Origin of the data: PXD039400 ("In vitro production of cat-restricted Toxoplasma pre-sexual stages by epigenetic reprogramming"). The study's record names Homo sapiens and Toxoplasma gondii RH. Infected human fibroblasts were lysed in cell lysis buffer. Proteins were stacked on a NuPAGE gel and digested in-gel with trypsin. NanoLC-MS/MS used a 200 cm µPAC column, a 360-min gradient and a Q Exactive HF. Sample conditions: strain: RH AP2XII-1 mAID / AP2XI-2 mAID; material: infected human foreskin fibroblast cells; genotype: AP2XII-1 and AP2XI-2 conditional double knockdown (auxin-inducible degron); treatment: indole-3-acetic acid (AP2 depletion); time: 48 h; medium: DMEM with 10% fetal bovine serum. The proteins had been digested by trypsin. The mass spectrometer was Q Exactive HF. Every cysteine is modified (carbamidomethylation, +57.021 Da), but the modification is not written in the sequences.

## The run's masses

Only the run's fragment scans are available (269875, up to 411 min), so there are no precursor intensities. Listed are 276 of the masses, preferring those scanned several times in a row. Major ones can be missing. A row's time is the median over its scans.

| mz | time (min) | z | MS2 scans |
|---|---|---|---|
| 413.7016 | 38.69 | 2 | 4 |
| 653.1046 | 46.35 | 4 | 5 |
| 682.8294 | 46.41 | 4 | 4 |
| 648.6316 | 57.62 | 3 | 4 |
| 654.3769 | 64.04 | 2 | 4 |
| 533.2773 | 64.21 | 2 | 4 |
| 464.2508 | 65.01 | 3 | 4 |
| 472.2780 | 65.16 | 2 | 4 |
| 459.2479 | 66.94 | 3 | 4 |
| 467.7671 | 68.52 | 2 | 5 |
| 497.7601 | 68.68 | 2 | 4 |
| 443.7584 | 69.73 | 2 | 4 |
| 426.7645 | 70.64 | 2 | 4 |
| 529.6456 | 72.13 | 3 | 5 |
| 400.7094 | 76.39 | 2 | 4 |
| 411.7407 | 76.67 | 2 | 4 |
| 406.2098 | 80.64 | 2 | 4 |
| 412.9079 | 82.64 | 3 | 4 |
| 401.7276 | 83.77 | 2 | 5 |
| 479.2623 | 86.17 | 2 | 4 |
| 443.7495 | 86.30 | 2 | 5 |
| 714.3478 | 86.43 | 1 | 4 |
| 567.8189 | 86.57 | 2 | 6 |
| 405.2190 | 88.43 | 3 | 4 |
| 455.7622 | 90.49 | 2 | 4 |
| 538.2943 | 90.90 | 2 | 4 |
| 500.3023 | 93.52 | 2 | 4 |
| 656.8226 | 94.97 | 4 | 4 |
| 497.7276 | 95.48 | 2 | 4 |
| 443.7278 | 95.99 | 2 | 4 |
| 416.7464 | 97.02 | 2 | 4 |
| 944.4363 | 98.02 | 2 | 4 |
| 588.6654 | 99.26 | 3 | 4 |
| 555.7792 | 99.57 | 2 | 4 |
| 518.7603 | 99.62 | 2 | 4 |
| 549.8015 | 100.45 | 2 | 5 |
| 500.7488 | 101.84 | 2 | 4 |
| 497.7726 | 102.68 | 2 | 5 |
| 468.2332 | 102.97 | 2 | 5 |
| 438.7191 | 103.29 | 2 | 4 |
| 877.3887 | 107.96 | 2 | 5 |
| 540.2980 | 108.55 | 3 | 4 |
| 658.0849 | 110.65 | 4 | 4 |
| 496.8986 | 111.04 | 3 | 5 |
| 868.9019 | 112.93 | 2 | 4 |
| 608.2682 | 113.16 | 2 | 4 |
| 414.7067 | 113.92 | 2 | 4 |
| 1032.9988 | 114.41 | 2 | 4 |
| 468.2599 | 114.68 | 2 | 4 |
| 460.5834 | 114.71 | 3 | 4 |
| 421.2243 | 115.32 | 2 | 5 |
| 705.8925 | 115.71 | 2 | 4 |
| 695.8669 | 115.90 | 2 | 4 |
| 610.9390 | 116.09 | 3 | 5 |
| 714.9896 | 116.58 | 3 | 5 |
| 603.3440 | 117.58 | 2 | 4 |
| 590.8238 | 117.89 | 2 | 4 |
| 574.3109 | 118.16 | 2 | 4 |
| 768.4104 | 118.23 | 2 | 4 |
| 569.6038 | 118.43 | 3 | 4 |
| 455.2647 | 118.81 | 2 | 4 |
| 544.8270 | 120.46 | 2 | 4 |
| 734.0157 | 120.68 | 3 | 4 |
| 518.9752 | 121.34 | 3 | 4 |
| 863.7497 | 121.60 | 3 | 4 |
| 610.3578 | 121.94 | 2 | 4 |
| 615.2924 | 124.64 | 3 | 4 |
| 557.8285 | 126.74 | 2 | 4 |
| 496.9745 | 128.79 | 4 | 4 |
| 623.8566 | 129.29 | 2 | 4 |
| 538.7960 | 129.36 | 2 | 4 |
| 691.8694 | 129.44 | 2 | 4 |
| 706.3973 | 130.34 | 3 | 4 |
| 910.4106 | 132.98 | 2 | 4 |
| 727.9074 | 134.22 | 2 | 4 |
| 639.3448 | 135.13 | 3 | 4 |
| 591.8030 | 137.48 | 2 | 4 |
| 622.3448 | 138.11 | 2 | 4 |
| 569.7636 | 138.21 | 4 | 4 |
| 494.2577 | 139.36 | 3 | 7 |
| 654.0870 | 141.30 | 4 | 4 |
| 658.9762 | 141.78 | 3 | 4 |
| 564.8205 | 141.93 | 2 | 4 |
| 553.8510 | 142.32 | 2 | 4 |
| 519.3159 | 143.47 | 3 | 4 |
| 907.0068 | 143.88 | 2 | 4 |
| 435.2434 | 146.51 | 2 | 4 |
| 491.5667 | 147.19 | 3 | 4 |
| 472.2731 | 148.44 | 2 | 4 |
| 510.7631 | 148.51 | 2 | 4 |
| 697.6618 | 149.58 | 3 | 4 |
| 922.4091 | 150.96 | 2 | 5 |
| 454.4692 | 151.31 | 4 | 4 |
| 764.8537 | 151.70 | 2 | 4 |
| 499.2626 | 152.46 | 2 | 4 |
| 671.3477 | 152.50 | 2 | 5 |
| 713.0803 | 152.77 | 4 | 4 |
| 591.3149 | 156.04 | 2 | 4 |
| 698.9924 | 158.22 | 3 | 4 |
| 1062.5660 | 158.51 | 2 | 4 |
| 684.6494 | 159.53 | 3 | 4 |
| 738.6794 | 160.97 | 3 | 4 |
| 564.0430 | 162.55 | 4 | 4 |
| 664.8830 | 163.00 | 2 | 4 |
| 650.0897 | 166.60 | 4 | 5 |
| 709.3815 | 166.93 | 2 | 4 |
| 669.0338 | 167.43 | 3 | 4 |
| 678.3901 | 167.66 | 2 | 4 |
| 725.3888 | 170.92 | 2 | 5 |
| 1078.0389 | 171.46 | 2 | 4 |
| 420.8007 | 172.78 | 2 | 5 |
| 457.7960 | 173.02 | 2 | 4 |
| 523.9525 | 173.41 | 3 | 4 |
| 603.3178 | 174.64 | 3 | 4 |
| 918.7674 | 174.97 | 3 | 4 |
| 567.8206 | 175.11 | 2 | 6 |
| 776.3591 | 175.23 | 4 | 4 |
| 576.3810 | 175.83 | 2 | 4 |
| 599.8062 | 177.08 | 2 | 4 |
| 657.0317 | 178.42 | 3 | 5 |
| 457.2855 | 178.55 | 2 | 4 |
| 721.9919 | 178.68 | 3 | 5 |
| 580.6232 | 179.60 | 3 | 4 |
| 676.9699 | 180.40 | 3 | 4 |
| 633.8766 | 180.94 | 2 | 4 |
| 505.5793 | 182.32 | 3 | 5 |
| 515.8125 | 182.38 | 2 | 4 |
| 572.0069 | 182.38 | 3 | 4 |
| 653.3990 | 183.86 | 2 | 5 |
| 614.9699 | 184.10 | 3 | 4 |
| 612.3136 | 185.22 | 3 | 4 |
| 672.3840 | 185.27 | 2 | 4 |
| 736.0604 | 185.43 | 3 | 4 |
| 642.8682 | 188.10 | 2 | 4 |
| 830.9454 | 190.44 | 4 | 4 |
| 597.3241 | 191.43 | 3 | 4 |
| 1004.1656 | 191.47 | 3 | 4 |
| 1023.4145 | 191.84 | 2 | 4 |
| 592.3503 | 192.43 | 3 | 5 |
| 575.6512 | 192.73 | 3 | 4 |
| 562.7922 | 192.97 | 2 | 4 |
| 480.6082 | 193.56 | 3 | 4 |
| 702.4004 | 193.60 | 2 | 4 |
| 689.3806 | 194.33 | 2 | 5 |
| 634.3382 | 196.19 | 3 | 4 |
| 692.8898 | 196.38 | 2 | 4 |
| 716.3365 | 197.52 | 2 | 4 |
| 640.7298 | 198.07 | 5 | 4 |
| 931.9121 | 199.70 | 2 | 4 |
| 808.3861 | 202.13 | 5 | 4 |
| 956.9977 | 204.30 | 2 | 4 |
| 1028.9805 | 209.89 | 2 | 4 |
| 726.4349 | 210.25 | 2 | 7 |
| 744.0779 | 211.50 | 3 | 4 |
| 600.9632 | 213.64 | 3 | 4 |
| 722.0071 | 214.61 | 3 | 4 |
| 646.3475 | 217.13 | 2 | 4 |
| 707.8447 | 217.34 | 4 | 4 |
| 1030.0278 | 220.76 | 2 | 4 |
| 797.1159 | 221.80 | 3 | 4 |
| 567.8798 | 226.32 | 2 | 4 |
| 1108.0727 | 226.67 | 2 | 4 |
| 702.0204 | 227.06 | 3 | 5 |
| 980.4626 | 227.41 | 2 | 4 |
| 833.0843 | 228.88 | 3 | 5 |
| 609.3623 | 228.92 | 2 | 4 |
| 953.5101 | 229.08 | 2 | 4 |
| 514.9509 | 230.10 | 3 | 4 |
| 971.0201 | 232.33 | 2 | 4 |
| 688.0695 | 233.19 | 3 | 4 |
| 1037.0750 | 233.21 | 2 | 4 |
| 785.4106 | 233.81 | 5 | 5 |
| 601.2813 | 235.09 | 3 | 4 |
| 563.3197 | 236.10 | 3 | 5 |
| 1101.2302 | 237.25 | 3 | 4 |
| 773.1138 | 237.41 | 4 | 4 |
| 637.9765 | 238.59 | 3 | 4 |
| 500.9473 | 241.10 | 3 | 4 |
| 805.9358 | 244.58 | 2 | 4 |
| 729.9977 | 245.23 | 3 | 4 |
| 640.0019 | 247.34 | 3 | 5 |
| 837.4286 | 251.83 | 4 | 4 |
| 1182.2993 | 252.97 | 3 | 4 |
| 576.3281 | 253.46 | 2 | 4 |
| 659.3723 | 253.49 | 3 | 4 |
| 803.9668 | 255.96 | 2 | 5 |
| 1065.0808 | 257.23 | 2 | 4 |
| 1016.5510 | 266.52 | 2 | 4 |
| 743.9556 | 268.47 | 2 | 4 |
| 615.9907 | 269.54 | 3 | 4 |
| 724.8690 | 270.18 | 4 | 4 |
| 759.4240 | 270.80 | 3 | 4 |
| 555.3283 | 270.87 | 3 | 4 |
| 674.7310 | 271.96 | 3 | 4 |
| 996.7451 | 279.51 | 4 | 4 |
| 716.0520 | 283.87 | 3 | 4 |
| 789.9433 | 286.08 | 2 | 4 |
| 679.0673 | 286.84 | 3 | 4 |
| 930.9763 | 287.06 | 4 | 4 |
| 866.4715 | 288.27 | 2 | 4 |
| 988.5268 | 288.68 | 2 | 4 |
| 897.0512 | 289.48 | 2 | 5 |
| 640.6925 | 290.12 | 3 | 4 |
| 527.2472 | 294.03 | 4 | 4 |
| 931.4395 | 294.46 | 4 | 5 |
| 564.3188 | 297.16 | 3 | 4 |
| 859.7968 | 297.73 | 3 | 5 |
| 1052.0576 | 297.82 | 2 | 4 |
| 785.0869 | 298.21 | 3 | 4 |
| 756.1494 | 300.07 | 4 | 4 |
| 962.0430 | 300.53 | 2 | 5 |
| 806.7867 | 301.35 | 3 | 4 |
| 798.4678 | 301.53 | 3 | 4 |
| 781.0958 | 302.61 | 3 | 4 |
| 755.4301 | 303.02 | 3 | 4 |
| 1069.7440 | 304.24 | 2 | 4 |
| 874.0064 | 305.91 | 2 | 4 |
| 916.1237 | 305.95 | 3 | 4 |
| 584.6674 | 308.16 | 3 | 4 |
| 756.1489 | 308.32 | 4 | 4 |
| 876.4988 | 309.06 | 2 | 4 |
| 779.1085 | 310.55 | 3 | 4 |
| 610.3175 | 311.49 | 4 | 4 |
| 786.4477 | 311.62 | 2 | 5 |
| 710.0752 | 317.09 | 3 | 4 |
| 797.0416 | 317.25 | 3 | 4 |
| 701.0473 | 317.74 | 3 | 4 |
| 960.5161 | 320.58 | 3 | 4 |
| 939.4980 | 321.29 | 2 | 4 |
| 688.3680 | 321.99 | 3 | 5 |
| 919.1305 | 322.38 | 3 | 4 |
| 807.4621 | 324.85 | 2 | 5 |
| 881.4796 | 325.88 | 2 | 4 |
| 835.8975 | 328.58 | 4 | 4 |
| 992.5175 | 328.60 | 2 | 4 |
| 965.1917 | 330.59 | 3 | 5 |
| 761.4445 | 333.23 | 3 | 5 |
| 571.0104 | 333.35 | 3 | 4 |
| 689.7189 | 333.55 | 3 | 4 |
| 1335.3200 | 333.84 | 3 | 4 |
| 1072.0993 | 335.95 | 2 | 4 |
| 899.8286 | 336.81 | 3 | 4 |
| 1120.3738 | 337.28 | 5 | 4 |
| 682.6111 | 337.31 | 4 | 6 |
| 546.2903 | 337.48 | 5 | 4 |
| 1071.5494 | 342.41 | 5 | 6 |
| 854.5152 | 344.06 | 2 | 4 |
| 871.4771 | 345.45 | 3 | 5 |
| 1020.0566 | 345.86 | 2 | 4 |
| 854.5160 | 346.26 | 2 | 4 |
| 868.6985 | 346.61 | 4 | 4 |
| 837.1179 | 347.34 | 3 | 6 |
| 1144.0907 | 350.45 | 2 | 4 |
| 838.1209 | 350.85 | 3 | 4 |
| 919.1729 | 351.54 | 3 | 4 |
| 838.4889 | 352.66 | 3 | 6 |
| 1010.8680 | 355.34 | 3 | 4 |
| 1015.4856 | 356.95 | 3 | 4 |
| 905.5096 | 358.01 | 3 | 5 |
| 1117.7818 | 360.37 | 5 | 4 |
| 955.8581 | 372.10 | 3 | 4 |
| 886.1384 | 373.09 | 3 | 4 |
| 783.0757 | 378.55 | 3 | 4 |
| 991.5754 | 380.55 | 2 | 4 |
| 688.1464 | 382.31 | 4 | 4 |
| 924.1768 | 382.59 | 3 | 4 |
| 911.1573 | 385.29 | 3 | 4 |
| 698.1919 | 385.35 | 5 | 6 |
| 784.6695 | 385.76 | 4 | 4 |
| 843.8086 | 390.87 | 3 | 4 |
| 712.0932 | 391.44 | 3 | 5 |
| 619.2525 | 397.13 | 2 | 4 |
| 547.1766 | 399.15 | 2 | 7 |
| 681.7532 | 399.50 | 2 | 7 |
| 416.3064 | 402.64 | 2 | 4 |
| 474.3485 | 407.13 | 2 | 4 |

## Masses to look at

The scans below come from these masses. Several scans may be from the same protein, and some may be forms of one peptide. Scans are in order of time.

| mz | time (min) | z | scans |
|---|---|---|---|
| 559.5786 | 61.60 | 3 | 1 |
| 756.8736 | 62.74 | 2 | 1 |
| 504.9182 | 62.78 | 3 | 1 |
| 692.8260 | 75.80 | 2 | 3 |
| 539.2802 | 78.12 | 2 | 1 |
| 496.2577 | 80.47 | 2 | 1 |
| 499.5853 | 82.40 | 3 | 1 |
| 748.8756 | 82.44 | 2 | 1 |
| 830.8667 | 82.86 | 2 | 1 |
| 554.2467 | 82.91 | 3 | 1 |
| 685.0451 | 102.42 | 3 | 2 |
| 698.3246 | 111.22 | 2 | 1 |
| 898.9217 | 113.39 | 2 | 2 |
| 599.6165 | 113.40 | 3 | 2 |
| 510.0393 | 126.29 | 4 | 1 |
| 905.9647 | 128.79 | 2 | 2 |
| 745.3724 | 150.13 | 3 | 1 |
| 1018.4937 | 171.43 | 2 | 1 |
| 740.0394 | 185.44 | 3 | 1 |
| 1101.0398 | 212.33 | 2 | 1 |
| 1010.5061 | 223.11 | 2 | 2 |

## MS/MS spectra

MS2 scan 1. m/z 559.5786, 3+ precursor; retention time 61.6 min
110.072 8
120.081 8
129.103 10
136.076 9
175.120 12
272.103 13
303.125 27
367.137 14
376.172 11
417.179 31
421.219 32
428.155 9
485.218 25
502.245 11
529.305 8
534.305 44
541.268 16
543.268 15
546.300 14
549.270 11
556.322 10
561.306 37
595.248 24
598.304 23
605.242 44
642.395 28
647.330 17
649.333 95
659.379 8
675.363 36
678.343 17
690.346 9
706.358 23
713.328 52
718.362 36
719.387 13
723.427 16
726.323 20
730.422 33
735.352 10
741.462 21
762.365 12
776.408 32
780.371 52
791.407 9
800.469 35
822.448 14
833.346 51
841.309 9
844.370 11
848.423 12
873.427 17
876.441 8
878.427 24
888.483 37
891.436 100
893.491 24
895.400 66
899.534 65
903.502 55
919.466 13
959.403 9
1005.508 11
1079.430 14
Peaks accounted for:
175.120  y1+
485.218  y3+
598.304  y4+
713.328  y5+
844.370  y6+
959.403  y7+
376.172  b3+
605.242  b5+
303.125  b5++
833.346  b7+
417.179  b7++
1079.430  b9+
421.219  y3-CH4SO+
534.305  y4-CH4SO+
649.333  y5-CH4SO+
780.371  y6-CH4SO+
895.400  y7-CH4SO+
367.137  int. HND
110.072  H immonium
136.076  Y immonium
Proposed sequence: THHNDLDMDLYM(ox)R [0.99]
From: Lysine--tRNA ligase (BN1205_043580, B9Q018, Toxoplasma gondii)

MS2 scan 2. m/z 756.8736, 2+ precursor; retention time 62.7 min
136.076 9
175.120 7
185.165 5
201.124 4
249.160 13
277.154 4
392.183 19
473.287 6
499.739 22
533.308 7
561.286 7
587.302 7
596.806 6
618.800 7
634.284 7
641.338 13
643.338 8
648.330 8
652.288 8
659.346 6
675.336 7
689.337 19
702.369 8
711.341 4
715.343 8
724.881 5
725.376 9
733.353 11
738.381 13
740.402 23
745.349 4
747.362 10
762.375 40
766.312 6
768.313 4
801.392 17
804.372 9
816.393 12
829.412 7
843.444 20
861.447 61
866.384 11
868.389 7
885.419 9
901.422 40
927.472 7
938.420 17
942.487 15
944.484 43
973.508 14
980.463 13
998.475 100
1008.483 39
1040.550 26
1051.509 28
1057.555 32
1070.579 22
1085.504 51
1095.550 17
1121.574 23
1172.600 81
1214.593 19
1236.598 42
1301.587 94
Peaks accounted for:
533.308  y4+
648.330  y5+
762.375  y6+
861.447  y7+
1008.483  y8+
1121.574  y9+
561.286  y9++
1236.598  y10+
618.800  y10++
675.336  y11++
277.154  b2+
392.183  b3+
652.288  b5+
745.349  y6-NH3+
843.444  y7-H2O+
944.484  y8-CH4SO+
1172.600  y10-CH4SO+
634.284  b5-H2O+
733.353  b6-H2O+
249.160  a2+
136.076  Y immonium
Proposed sequence: YLDLM(ox)VNDETRK [0.99]
From: Lysine--tRNA ligase (BN1205_043580, B9Q018, Toxoplasma gondii)

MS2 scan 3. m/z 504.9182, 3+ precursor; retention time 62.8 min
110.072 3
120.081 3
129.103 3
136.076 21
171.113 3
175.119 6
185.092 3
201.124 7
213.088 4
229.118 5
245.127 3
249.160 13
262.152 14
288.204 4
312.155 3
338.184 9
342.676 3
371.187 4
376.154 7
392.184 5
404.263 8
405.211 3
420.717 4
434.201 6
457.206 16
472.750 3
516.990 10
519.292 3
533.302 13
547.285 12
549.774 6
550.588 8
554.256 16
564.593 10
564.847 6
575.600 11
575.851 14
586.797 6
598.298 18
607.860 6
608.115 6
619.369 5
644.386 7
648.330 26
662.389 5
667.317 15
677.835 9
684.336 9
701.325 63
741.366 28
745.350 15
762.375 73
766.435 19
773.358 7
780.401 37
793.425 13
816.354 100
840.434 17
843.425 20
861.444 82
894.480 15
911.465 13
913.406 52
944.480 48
The same neutral mass as scan 2, in a different charge state and at about the same time. The peaks in common include scan 2's b3+, y4+, y5+, y6+ and y7+.
Peaks accounted for:
404.263  y3+
533.302  y4+
648.330  y5+
762.375  y6+
861.444  y7+
392.184  b3+
129.103  y1-H2O+
745.350  y6-NH3+
843.425  y7-H2O+
944.480  y8-CH4SO+
249.160  a2+
376.154  int. DLM(ox)
136.076  Y immonium
Proposed sequence: YLDLM(ox)VNDETRK [0.99]
From: Lysine--tRNA ligase (BN1205_043580, B9Q018, Toxoplasma gondii)

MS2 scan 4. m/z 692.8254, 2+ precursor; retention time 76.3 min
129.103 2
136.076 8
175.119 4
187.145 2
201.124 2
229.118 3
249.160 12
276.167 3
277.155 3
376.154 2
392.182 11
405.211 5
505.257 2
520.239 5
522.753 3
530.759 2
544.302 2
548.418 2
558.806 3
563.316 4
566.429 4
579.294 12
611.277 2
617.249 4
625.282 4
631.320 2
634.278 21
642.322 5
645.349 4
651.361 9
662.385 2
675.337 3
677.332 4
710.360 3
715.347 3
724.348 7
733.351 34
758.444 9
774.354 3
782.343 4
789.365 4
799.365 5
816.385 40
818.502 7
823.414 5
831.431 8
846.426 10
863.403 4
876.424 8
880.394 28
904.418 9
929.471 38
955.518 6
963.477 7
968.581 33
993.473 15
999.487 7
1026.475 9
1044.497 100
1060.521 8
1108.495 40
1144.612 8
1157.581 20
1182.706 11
Compared with scan 2, this peptide measures about 128.10 Da lighter. Shared peaks include that scan's b2+ and b3+. Shifted by that mass: scan 2's y4+ to 405.211 (y3+ here), y5+ to 520.239 (y4+ here), y6+ to 634.278 (y5+ here), y7+ to 733.351 (y6+ here), y8+ to 880.394 (y7+ here).
Peaks accounted for:
175.119  y1+
276.167  y2+
405.211  y3+
520.239  y4+
634.278  y5+
733.351  y6+
880.394  y7+
993.473  y8+
1108.495  y9+
277.155  b2+
392.182  b3+
617.249  y5-NH3+
715.347  y6-H2O+
816.385  y7-CH4SO+
929.471  y8-CH4SO+
1044.497  y9-CH4SO+
1157.581  y10-CH4SO+
249.160  a2+
376.154  int. DLM(ox)
136.076  Y immonium
Proposed sequence: YLDLM(ox)VNDETR [0.99]
From: Lysine--tRNA ligase (BN1205_043580, B9Q018, Toxoplasma gondii)

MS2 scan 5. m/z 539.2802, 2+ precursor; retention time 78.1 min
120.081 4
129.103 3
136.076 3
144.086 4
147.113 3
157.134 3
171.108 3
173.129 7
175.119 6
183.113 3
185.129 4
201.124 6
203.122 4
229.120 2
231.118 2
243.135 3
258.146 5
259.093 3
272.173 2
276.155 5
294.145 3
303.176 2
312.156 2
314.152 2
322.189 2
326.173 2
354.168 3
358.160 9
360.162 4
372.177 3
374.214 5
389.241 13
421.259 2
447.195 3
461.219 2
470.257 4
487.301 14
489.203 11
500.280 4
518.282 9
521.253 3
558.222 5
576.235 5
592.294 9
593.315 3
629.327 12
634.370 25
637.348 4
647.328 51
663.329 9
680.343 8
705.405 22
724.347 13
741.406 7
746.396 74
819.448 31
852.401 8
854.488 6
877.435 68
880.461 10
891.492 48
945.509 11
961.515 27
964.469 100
Peaks accounted for:
147.113  y1+
276.155  y2+
389.241  y3+
518.282  y4+
647.328  y5+
746.396  y6+
877.435  y7+
964.469  y8+
201.124  b2+
129.103  y1-H2O+
258.146  y2-H2O+
183.113  b2-H2O+
314.152  b3-H2O+
173.129  a2+
203.122  int. MV-CO
229.120  int. VE
231.118  int. MV
243.135  int. EI
259.093  int. EE
354.168  int. EEI-H2O
358.160  int. VEE
360.162  int. MVE
372.177  int. EEI
447.195  int. SMVE
489.203  int. MVEE
Proposed sequence: LSMVEEIEK [0.99]
From: Lysine--tRNA ligase (BN1205_043580, B9Q018, Toxoplasma gondii)
Probably mixed in: LAANAFLAQR (2+), giving y1+ 175.119, b2+ 185.129, y2+ 303.176, y3+ 374.214, y4+ 487.301, y5+ 634.370, y6+ 705.405, y7+ 819.448

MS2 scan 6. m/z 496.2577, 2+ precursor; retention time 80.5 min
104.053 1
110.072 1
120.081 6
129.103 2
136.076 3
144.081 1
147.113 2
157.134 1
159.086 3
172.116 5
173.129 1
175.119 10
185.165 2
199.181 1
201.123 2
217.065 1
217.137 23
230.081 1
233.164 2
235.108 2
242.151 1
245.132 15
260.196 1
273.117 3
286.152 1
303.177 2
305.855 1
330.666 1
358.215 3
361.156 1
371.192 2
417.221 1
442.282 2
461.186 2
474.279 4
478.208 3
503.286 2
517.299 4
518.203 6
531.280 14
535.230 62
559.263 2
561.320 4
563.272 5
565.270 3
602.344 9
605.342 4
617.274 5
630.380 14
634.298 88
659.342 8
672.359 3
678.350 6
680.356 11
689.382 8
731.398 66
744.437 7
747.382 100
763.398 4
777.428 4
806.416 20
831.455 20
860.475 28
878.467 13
Peaks accounted for:
175.119  y1+
478.208  y4+
535.230  y5+
634.298  y6+
747.382  y7+
860.475  y8+
245.132  b2+
358.215  b3+
273.117  y2-NH3+
461.186  y4-NH3+
518.203  y5-NH3+
617.274  y6-NH3+
217.137  a2+
104.053  M immonium
Proposed sequence: MLIVGGMDR [0.99]
From: Lysine--tRNA ligase (BN1205_043580, B9Q018, Toxoplasma gondii)

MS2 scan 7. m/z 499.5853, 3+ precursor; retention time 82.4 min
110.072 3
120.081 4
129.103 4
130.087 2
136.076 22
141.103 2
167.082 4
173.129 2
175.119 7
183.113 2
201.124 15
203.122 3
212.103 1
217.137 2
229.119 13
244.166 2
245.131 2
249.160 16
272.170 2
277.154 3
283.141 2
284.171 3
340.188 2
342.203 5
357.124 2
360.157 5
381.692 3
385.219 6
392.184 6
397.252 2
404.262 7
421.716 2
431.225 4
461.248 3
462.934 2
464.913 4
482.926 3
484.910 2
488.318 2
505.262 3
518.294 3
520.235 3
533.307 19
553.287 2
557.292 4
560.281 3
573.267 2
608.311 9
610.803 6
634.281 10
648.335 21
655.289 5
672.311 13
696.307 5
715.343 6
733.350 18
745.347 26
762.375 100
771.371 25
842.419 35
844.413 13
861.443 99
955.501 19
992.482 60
Against scan 2, the neutral mass is about 16.00 Da lighter. Shared peaks include that scan's b2+, b3+, y4+, y5+, y6+ and y7+. Shifted by that mass, divided by the ion's charge: that scan's y8+ to 992.482, y9++ to 553.287, y10++ to 610.803.
Peaks accounted for:
404.262  y3+
533.307  y4+
648.335  y5+
762.375  y6+
381.692  y6++
861.443  y7+
431.225  y7++
992.482  y8+
553.287  y9++
610.803  y10++
277.154  b2+
392.184  b3+
505.262  b4+
129.103  y1-H2O+
130.087  y1-NH3+
745.347  y6-NH3+
844.413  y7-NH3+
249.160  a2+
201.124  int. LD-CO
217.137  int. LM-CO
229.119  int. LD
245.131  int. LM
342.203  int. LDL
360.157  int. DLM
136.076  Y immonium
Proposed sequence: YLDLMVNDETRK [0.99]
From: Lysine--tRNA ligase (BN1205_043580, B9Q018, Toxoplasma gondii)

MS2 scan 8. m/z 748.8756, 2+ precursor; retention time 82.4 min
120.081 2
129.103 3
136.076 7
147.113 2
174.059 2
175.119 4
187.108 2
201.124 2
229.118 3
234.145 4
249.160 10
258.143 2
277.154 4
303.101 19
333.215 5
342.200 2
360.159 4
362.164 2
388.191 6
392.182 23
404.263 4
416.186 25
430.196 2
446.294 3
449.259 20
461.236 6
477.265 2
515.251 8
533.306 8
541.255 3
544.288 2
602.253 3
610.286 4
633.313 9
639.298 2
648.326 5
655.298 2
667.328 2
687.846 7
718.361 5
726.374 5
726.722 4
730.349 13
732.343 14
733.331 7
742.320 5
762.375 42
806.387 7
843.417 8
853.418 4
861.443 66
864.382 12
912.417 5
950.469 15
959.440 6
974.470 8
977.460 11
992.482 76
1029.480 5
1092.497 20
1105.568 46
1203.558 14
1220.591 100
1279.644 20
Same neutral mass as scan 7, in a different charge state and at about the same time. The peaks in common include that scan's b2+, b3+, y3+, y4+, y5+, y6+, y7+ and y8+.
Peaks accounted for:
147.113  y1+
404.263  y3+
533.306  y4+
648.326  y5+
762.375  y6+
861.443  y7+
992.482  y8+
1105.568  y9+
1220.591  y10+
277.154  b2+
392.182  b3+
129.103  y1-H2O+
974.470  y8-H2O+
544.288  y9-H2O++
1203.558  y10-NH3+
249.160  a2+
201.124  int. LD-CO
229.118  int. LD
342.200  int. LDL
360.159  int. DLM
136.076  Y immonium
Proposed sequence: YLDLMVNDETRK [0.99]
From: Lysine--tRNA ligase (BN1205_043580, B9Q018, Toxoplasma gondii)

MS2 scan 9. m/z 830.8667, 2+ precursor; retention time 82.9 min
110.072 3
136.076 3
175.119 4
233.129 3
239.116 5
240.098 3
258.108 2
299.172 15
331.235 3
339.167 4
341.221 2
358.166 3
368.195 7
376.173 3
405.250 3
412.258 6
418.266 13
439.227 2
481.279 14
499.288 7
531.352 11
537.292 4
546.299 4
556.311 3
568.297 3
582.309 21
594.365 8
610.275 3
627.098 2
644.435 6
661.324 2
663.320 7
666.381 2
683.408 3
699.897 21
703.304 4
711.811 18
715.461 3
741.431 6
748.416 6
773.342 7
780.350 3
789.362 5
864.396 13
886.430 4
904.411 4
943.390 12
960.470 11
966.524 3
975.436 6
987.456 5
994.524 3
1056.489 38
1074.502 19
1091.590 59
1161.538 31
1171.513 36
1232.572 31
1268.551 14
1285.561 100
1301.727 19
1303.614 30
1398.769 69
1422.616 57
Relative to scan 1, the neutral mass is about 16.00 Da lighter. Recurring here: that scan's b3+ and y1+. Shifted by that mass: scan 1's y4+ to 582.309.
Peaks accounted for:
175.119  y1+
582.309  y4+
1056.489  y8+
1171.513  y9+
1285.561  y10+
1422.616  y11+
711.811  y11++
780.350  y12++
239.116  b2+
376.173  b3+
703.304  y11-NH3++
358.166  b3-H2O+
110.072  H immonium
136.076  Y immonium
Proposed sequence: THHNDLDMDLYMR [0.99]
From: Lysine--tRNA ligase (BN1205_043580, B9Q018, Toxoplasma gondii)
Probably mixed in: YPPPLPGPGQVSAGPPK (2+), giving y3+ 341.221, y6+ 556.311, y12+ 1091.590, y14+ 1301.727, y15+ 1398.769

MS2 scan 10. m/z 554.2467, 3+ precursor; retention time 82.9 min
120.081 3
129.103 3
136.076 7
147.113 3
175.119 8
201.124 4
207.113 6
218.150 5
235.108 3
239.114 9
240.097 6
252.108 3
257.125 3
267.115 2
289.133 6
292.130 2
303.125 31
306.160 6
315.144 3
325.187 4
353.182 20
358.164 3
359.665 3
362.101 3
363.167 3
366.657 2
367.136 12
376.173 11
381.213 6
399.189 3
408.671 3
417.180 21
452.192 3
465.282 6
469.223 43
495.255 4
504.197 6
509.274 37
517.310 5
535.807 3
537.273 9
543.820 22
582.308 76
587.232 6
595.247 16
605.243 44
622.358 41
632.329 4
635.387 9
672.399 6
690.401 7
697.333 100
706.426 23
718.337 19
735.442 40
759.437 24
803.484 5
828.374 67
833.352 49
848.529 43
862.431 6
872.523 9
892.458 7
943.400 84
The same neutral mass as scan 9, in a different charge state and at about the same time. Shared peaks include that scan's b2+, b3+, y1+ and y4+.
Peaks accounted for:
175.119  y1+
306.160  y2+
469.223  y3+
582.308  y4+
697.333  y5+
828.374  y6+
943.400  y7+
239.114  b2+
376.173  b3+
605.243  b5+
303.125  b5++
359.665  b6++
833.352  b7+
417.180  b7++
289.133  y2-NH3+
452.192  y3-NH3+
358.164  b3-H2O+
587.232  b5-H2O+
408.671  b7-NH3++
252.108  int. HN
362.101  int. DMD
367.136  int. HND
504.197  int. HHND
136.076  Y immonium
Proposed sequence: THHNDLDMDLYMR [0.99]
From: Lysine--tRNA ligase (BN1205_043580, B9Q018, Toxoplasma gondii)

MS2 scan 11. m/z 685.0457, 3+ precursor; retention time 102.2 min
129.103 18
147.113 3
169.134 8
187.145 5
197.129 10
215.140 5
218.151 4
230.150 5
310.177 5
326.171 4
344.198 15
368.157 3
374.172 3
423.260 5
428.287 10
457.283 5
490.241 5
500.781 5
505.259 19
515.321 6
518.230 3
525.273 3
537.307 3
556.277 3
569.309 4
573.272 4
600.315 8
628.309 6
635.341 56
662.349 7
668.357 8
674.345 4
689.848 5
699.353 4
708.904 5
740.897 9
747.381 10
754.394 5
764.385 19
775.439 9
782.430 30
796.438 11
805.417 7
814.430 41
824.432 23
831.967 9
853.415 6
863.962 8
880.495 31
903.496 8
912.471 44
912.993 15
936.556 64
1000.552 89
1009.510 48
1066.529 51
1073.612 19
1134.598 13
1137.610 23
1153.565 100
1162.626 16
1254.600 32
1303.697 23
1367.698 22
Peaks accounted for:
147.113  y1+
218.151  y2+
428.287  y4+
515.321  y5+
662.349  y6+
775.439  y7+
903.496  y8+
1000.552  y9+
500.781  y9++
1137.610  y10+
569.309  y10++
1367.698  y12+
740.897  y13++
814.430  y14++
863.962  y15++
230.150  b2+
129.103  y1-H2O+
936.556  y9-CH4SO+
1073.612  y10-CH4SO+
537.307  y10-CH4SO++
1303.697  y12-CH4SO+
782.430  y14-CH4SO++
805.417  y14-H2O++
831.967  y15-CH4SO++
310.177  b3-NH3+
344.198  int. PVF
368.157  int. TEH
457.283  int. PVFI
573.272  int. PQIM(ox)S
Proposed sequence: TKPVFITEHPQIM(ox)SPLAK [0.99]
From: Lysine--tRNA ligase (BN1205_043580, B9Q018, Toxoplasma gondii)

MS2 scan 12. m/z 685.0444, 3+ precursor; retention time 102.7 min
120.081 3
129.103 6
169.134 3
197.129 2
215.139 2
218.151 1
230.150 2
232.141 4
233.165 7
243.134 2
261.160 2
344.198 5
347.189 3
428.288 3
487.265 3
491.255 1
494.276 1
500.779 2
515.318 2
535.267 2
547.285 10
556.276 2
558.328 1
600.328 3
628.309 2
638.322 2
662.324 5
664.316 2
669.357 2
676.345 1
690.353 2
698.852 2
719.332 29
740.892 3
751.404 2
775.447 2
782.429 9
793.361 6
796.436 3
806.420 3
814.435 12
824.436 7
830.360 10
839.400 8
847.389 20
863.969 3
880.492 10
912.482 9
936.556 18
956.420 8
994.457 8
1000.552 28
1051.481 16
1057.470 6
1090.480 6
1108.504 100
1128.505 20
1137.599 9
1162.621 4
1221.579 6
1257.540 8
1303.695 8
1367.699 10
The same precursor as scan 11. Shared peaks include scan 11's y7+, y9+, y9++, y10+, y12+, y13++, y14++ and y15++.
Peaks accounted for:
218.151  y2+
428.288  y4+
515.318  y5+
775.447  y7+
1000.552  y9+
500.779  y9++
1137.599  y10+
1367.699  y12+
740.892  y13++
814.435  y14++
863.969  y15++
912.482  y16++
230.150  b2+
129.103  y1-H2O+
936.556  y9-CH4SO+
1303.695  y12-CH4SO+
782.429  y14-CH4SO++
880.492  y16-CH4SO++
120.081  F immonium
Proposed sequence: TKPVFITEHPQIM(ox)SPLAK [0.99]
From: Lysine--tRNA ligase (BN1205_043580, B9Q018, Toxoplasma gondii)
Probably mixed in: IEATYEEWMAK (2+), giving b2+ 243.134, y4+ 535.267, y5+ 664.316, y6+ 793.361, y7+ 956.420, y8+ 1057.470, y9+ 1128.505

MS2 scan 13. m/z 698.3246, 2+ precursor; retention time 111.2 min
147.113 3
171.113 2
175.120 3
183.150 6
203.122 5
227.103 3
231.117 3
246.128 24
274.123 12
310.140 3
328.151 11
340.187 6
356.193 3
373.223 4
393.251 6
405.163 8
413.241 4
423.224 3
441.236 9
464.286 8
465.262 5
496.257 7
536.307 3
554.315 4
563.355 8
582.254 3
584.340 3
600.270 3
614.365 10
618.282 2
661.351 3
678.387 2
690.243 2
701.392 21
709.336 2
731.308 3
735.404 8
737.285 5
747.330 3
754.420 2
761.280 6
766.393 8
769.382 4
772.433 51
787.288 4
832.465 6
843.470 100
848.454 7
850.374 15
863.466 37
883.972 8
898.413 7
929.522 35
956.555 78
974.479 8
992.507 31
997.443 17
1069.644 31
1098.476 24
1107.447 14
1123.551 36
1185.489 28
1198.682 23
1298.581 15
Peaks accounted for:
147.113  y1+
496.257  y4+
769.382  y6+
898.413  y7+
1185.489  y10+
1298.581  y11+
787.288  b7+
183.150  a2+
Proposed sequence: PLDGDECIAFMK [0.65]
From: Lysine--tRNA ligase (BN1205_043580, B9Q018, Toxoplasma gondii), if the peptide is right

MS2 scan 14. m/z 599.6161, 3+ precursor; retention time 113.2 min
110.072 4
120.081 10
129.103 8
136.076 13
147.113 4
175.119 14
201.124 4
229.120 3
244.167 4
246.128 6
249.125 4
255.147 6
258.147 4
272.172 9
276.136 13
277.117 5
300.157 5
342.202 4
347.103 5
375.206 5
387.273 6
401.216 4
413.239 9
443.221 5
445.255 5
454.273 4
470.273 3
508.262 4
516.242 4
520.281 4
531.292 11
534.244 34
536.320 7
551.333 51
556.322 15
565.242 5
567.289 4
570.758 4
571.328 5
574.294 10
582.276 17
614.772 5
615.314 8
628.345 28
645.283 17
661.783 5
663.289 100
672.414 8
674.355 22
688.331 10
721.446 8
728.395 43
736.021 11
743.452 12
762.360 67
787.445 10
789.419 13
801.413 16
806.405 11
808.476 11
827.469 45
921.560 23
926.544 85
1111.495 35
Peaks accounted for:
175.119  y1+
534.244  y4+
663.289  y5+
762.360  y6+
1111.495  y9+
342.202  b3+
413.239  b4+
645.283  y5-H2O+
300.157  int. LDA
347.103  int. CGE
136.076  Y immonium
Proposed sequence: LLDALCGEYVECQAR [0.99]
From: Lysine--tRNA ligase (BN1205_043580, B9Q018, Toxoplasma gondii)

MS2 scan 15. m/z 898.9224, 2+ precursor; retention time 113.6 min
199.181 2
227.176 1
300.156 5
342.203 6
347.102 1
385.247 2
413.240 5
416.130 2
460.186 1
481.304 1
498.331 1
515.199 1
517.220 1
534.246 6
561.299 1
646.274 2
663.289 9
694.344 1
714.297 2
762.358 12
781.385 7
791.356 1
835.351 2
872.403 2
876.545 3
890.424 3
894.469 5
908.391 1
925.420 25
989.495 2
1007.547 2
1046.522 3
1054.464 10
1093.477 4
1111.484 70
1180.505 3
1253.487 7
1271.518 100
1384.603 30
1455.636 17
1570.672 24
The same neutral mass as scan 14, in a different charge state and at about the same time. The peaks in common include scan 14's b3+, b4+, y4+, y5+, y6+ and y9+.
Peaks accounted for:
534.246  y4+
663.289  y5+
762.358  y6+
925.420  y7+
1054.464  y8+
1111.484  y9+
1271.518  y10+
1384.603  y11+
1455.636  y12+
1570.672  y13+
227.176  b2+
342.203  b3+
413.240  b4+
517.220  y4-NH3+
908.391  y7-NH3+
1093.477  y9-H2O+
199.181  a2+
385.247  a4+
300.156  int. LDA
347.102  int. CGE
460.186  int. DALC
Proposed sequence: LLDALCGEYVECQAR [0.99]
From: Lysine--tRNA ligase (BN1205_043580, B9Q018, Toxoplasma gondii)

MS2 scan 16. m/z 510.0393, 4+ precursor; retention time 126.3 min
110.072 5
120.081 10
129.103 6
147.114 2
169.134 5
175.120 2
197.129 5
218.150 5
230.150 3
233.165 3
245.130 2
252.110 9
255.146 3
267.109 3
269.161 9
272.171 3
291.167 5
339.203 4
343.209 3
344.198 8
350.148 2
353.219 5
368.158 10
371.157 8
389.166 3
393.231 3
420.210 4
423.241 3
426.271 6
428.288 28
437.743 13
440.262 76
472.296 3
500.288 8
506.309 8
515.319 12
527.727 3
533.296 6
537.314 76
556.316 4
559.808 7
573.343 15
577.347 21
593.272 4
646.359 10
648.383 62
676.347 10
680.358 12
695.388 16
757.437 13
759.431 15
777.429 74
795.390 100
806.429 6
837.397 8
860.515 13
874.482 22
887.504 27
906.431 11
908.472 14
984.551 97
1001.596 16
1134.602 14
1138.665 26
Compared with scan 12, this peptide measures about 15.98 Da lighter. Recurring here: scan 12's b2+, y2+, y4+ and y5+. Moved by the same mass, divided by the ion's charge: that scan's y9+ to 984.551, y14++ to 806.429.
Peaks accounted for:
147.114  y1+
218.150  y2+
428.288  y4+
515.319  y5+
646.359  y6+
759.431  y7+
887.504  y8+
984.551  y9+
676.347  y12++
806.429  y14++
230.150  b2+
426.271  b4+
573.343  b5+
129.103  y1-H2O+
556.316  b5-NH3+
339.203  int. PQI
344.198  int. PVF
350.148  int. TEH-H2O
368.158  int. TEH
110.072  H immonium
120.081  F immonium
Proposed sequence: TKPVFITEHPQIMSPLAK [0.99]
From: Lysine--tRNA ligase (BN1205_043580, B9Q018, Toxoplasma gondii)

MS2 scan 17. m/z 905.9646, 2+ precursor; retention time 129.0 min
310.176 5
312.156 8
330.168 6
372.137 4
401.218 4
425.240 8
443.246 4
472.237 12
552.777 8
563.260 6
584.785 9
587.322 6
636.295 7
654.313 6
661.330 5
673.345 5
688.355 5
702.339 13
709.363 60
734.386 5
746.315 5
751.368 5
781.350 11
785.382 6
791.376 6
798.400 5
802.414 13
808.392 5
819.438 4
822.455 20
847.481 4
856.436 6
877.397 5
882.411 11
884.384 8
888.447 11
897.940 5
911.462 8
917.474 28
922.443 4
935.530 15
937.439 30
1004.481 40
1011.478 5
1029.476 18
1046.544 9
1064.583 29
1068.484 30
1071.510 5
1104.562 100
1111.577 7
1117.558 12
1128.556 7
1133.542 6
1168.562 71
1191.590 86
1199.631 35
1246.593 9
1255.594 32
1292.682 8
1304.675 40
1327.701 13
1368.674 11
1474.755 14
Peaks accounted for:
401.218  y3+
661.330  y5+
798.400  y6+
911.462  y7+
1071.510  y8+
1168.562  y9+
584.785  y9++
1255.594  y10+
1368.674  y11+
330.168  b3+
443.246  b4+
847.481  y7-CH4SO+
1104.562  y9-CH4SO+
1191.590  y10-CH4SO+
1304.675  y11-CH4SO+
312.156  b3-H2O+
425.240  b4-H2O+
Proposed sequence: EVTLLSPCLHM(ox)LPER [0.99]
From: Lysine--tRNA ligase (BN1205_043580, B9Q018, Toxoplasma gondii)

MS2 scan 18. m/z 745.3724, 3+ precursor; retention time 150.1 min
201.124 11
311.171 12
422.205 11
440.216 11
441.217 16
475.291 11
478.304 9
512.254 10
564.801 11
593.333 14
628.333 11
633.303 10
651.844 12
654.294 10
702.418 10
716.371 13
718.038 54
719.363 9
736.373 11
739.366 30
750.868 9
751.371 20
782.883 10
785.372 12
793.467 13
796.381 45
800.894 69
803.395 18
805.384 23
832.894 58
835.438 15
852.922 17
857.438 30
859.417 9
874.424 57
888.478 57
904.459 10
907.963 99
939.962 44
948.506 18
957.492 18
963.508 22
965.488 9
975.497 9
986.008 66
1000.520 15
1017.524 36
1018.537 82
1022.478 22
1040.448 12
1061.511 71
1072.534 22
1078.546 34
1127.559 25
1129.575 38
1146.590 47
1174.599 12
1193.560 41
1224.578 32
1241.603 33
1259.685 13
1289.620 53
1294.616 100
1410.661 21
Peaks accounted for:
441.217  y3+
512.254  y4+
785.372  y6+
832.894  y14++
939.962  y16++
805.384  b15++
800.894  y14-CH4SO++
907.963  y16-CH4SO++
440.216  b5-NH3+
651.844  b13-H2O++
716.371  b14-H2O++
796.381  b15-H2O++
852.922  b16-H2O++
739.366  parent-H2O+++
Proposed sequence: QAGVTLPRPLDGDECIAFM(ox)K [0.90]
From: Lysine--tRNA ligase (BN1205_043580, B9Q018, Toxoplasma gondii)

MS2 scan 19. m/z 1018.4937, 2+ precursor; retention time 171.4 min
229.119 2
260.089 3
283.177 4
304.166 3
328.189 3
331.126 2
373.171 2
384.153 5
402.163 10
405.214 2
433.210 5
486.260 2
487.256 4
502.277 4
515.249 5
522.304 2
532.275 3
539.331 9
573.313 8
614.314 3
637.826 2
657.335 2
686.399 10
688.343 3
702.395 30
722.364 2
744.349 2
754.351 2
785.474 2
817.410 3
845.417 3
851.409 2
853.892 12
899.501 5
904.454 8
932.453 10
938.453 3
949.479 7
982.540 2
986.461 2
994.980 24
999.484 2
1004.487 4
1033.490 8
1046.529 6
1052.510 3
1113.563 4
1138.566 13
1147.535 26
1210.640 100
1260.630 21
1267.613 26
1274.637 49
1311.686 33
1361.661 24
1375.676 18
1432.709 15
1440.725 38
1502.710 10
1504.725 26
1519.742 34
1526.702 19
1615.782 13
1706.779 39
Peaks accounted for:
502.277  y6+
573.313  y7+
686.399  y8+
785.474  y9+
899.501  y10+
1046.529  y11+
1274.637  y13+
637.826  y13++
1375.676  y14+
688.343  y14++
1504.725  y15+
304.166  b3+
433.210  b4+
532.275  b5+
982.540  y11-CH4SO+
1210.640  y13-CH4SO+
1311.686  y14-CH4SO+
1440.725  y15-CH4SO+
744.349  b7-H2O+
405.214  a4+
Proposed sequence: GFVEVETPMM(ox)NVIAGGAAAR [0.85]
From: Lysine--tRNA ligase (BN1205_043580, B9Q018, Toxoplasma gondii)

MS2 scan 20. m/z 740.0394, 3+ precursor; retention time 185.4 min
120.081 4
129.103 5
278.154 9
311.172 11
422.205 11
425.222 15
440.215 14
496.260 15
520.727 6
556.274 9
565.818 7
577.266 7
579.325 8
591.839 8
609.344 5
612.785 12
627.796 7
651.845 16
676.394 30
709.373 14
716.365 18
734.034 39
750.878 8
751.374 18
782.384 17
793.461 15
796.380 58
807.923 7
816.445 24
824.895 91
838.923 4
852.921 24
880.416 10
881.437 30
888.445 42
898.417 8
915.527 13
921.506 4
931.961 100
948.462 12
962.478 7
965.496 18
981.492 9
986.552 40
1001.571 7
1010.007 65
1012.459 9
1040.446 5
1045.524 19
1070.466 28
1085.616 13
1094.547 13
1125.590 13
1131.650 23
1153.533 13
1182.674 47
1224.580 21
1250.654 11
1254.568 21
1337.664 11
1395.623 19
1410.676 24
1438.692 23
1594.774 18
Against scan 18, this peptide measures about 16.00 Da lighter. Shifted by that mass, divided by the ion's charge: that scan's y3+ to 425.222, y4+ to 496.260, y14++ to 824.895, y16++ to 931.961.
Peaks accounted for:
278.154  y2+
425.222  y3+
496.260  y4+
609.344  y5+
898.417  y7+
1070.466  y9+
1395.623  y12+
824.895  y14++
881.437  y15++
931.961  y16++
981.492  y17++
1010.007  y18++
1045.524  y19++
129.103  y1-H2O+
440.215  b5-NH3+
565.818  b11-H2O++
651.845  b13-H2O++
716.365  b14-H2O++
796.380  b15-H2O++
852.921  b16-H2O++
888.445  b17-H2O++
734.034  parent-H2O+++
579.325  int. PRPLD
120.081  F immonium
Proposed sequence: QAGVTLPRPLDGDECIAFMK [0.99]
From: Lysine--tRNA ligase (BN1205_043580, B9Q018, Toxoplasma gondii)

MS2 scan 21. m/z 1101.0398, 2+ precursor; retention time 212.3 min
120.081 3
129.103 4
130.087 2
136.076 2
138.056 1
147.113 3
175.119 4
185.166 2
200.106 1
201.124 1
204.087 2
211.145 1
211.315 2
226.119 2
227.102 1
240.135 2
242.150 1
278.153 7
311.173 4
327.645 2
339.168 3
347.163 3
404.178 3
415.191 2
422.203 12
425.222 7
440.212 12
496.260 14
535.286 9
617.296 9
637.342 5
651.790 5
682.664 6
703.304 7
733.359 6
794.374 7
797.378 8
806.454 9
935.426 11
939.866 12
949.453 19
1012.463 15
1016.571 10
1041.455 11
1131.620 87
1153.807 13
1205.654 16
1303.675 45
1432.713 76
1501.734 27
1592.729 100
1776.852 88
Compared with scan 20, this peptide measures about 17.03 Da lighter. The peaks in common include scan 20's y2+, y3+ and y4+.
Peaks accounted for:
147.113  y1+
278.153  y2+
425.222  y3+
496.260  y4+
339.168  b4+
440.212  b5+
806.454  b8+
1131.620  b11+
1303.675  b13+
1432.713  b14+
1592.729  b15+
1776.852  b17+
129.103  y1-H2O+
130.087  y1-NH3+
422.203  b5-H2O+
535.286  b6-H2O+
311.173  a4+
201.124  int. VT
211.145  int. LP
120.081  F immonium
Proposed sequence: (pyro)-QAGVTLPRPLDGDECIAFMK [0.99]
From: Lysine--tRNA ligase (BN1205_043580, B9Q018, Toxoplasma gondii)

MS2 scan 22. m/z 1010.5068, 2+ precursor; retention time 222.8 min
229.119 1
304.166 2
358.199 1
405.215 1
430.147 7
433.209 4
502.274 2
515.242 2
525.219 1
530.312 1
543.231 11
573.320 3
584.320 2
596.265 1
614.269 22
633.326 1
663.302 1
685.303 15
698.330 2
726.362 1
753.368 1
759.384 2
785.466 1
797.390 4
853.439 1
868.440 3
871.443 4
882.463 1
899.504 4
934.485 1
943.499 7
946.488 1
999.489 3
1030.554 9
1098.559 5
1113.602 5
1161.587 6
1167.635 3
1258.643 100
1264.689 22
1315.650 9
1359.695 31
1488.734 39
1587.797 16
Against scan 19, the neutral mass is about 15.97 Da lighter. The peaks in common include scan 19's b3+, b4+, y6+, y9+ and y10+. Moved by the same mass: scan 19's y11+ to 1030.554, y13+ to 1258.643, y14+ to 1359.695, y15+ to 1488.734.
Peaks accounted for:
502.274  y6+
785.466  y9+
899.504  y10+
1030.554  y11+
1161.587  y12+
1258.643  y13+
1359.695  y14+
1488.734  y15+
1587.797  y16+
304.166  b3+
433.209  b4+
405.215  a4+
229.119  int. VE
Proposed sequence: GFVEVETPMMNVIAGGAAAR [0.99]
From: Lysine--tRNA ligase (BN1205_043580, B9Q018, Toxoplasma gondii)

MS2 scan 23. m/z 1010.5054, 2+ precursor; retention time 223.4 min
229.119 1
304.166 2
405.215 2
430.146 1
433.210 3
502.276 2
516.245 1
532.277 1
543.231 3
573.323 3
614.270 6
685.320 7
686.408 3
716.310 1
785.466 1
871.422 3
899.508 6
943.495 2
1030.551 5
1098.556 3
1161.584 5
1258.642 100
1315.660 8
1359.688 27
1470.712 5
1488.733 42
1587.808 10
Same precursor as scan 22. Recurring here: that scan's y9+, y10+, y11+, y12+, y13+, y14+, y15+ and y16+.
Peaks accounted for:
502.276  y6+
785.466  y9+
899.508  y10+
1030.551  y11+
1161.584  y12+
1258.642  y13+
1359.688  y14+
1488.733  y15+
1587.808  y16+
304.166  b3+
433.210  b4+
532.277  b5+
1470.712  y15-H2O+
405.215  a4+
229.119  int. VE
Proposed sequence: GFVEVETPMMNVIAGGAAAR [0.99]
From: Lysine--tRNA ligase (BN1205_043580, B9Q018, Toxoplasma gondii)

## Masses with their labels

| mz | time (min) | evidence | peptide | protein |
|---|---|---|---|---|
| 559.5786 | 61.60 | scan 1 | THHNDLDMDLYM(ox)R | Lysine--tRNA ligase (B9Q018) |
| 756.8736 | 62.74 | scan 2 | YLDLM(ox)VNDETRK | Lysine--tRNA ligase (B9Q018) |
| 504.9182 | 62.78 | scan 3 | YLDLM(ox)VNDETRK | Lysine--tRNA ligase (B9Q018) |
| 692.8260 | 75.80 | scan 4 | YLDLM(ox)VNDETR | Lysine--tRNA ligase (B9Q018) |
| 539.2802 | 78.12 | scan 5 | LSMVEEIEK | Lysine--tRNA ligase (B9Q018) |
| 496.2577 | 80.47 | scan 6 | MLIVGGMDR | Lysine--tRNA ligase (B9Q018) |
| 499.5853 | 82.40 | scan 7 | YLDLMVNDETRK | Lysine--tRNA ligase (B9Q018) |
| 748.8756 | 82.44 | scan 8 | YLDLMVNDETRK | Lysine--tRNA ligase (B9Q018) |
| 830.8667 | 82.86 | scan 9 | THHNDLDMDLYMR | Lysine--tRNA ligase (B9Q018) |
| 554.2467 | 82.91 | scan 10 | THHNDLDMDLYMR | Lysine--tRNA ligase (B9Q018) |
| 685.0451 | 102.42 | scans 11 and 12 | TKPVFITEHPQIM(ox)SPLAK | Lysine--tRNA ligase (B9Q018) |
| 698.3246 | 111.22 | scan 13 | PLDGDECIAFMK (uncertain) | Lysine--tRNA ligase (B9Q018), if the peptide is right |
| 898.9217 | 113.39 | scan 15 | LLDALCGEYVECQAR | Lysine--tRNA ligase (B9Q018) |
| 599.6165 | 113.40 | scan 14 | LLDALCGEYVECQAR | Lysine--tRNA ligase (B9Q018) |
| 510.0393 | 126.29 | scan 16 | TKPVFITEHPQIMSPLAK | Lysine--tRNA ligase (B9Q018) |
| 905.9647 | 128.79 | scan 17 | EVTLLSPCLHM(ox)LPER | Lysine--tRNA ligase (B9Q018) |
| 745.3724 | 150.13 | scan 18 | QAGVTLPRPLDGDECIAFM(ox)K | Lysine--tRNA ligase (B9Q018) |
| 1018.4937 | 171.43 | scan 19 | GFVEVETPMM(ox)NVIAGGAAAR | Lysine--tRNA ligase (B9Q018) |
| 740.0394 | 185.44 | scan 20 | QAGVTLPRPLDGDECIAFMK | Lysine--tRNA ligase (B9Q018) |
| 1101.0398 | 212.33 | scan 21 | (pyro)-QAGVTLPRPLDGDECIAFMK | Lysine--tRNA ligase (B9Q018) |
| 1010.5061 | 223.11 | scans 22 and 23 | GFVEVETPMMNVIAGGAAAR | Lysine--tRNA ligase (B9Q018) |

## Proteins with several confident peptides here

- Scans 1, 2, 3, 4, 5, 6, 7, 8, 9, 10, 11, 12, 14, 15, 16, 17, 18, 19, 20, 21, 22 and 23: 10 peptides of Lysine--tRNA ligase (BN1205_043580, B9Q018, Toxoplasma gondii). These scans cover residues 262-276, 290-301, 321-340, 344-356, 365-373, 453-481 and 500-532 of its 658 residues. Scan 13 may belong here too.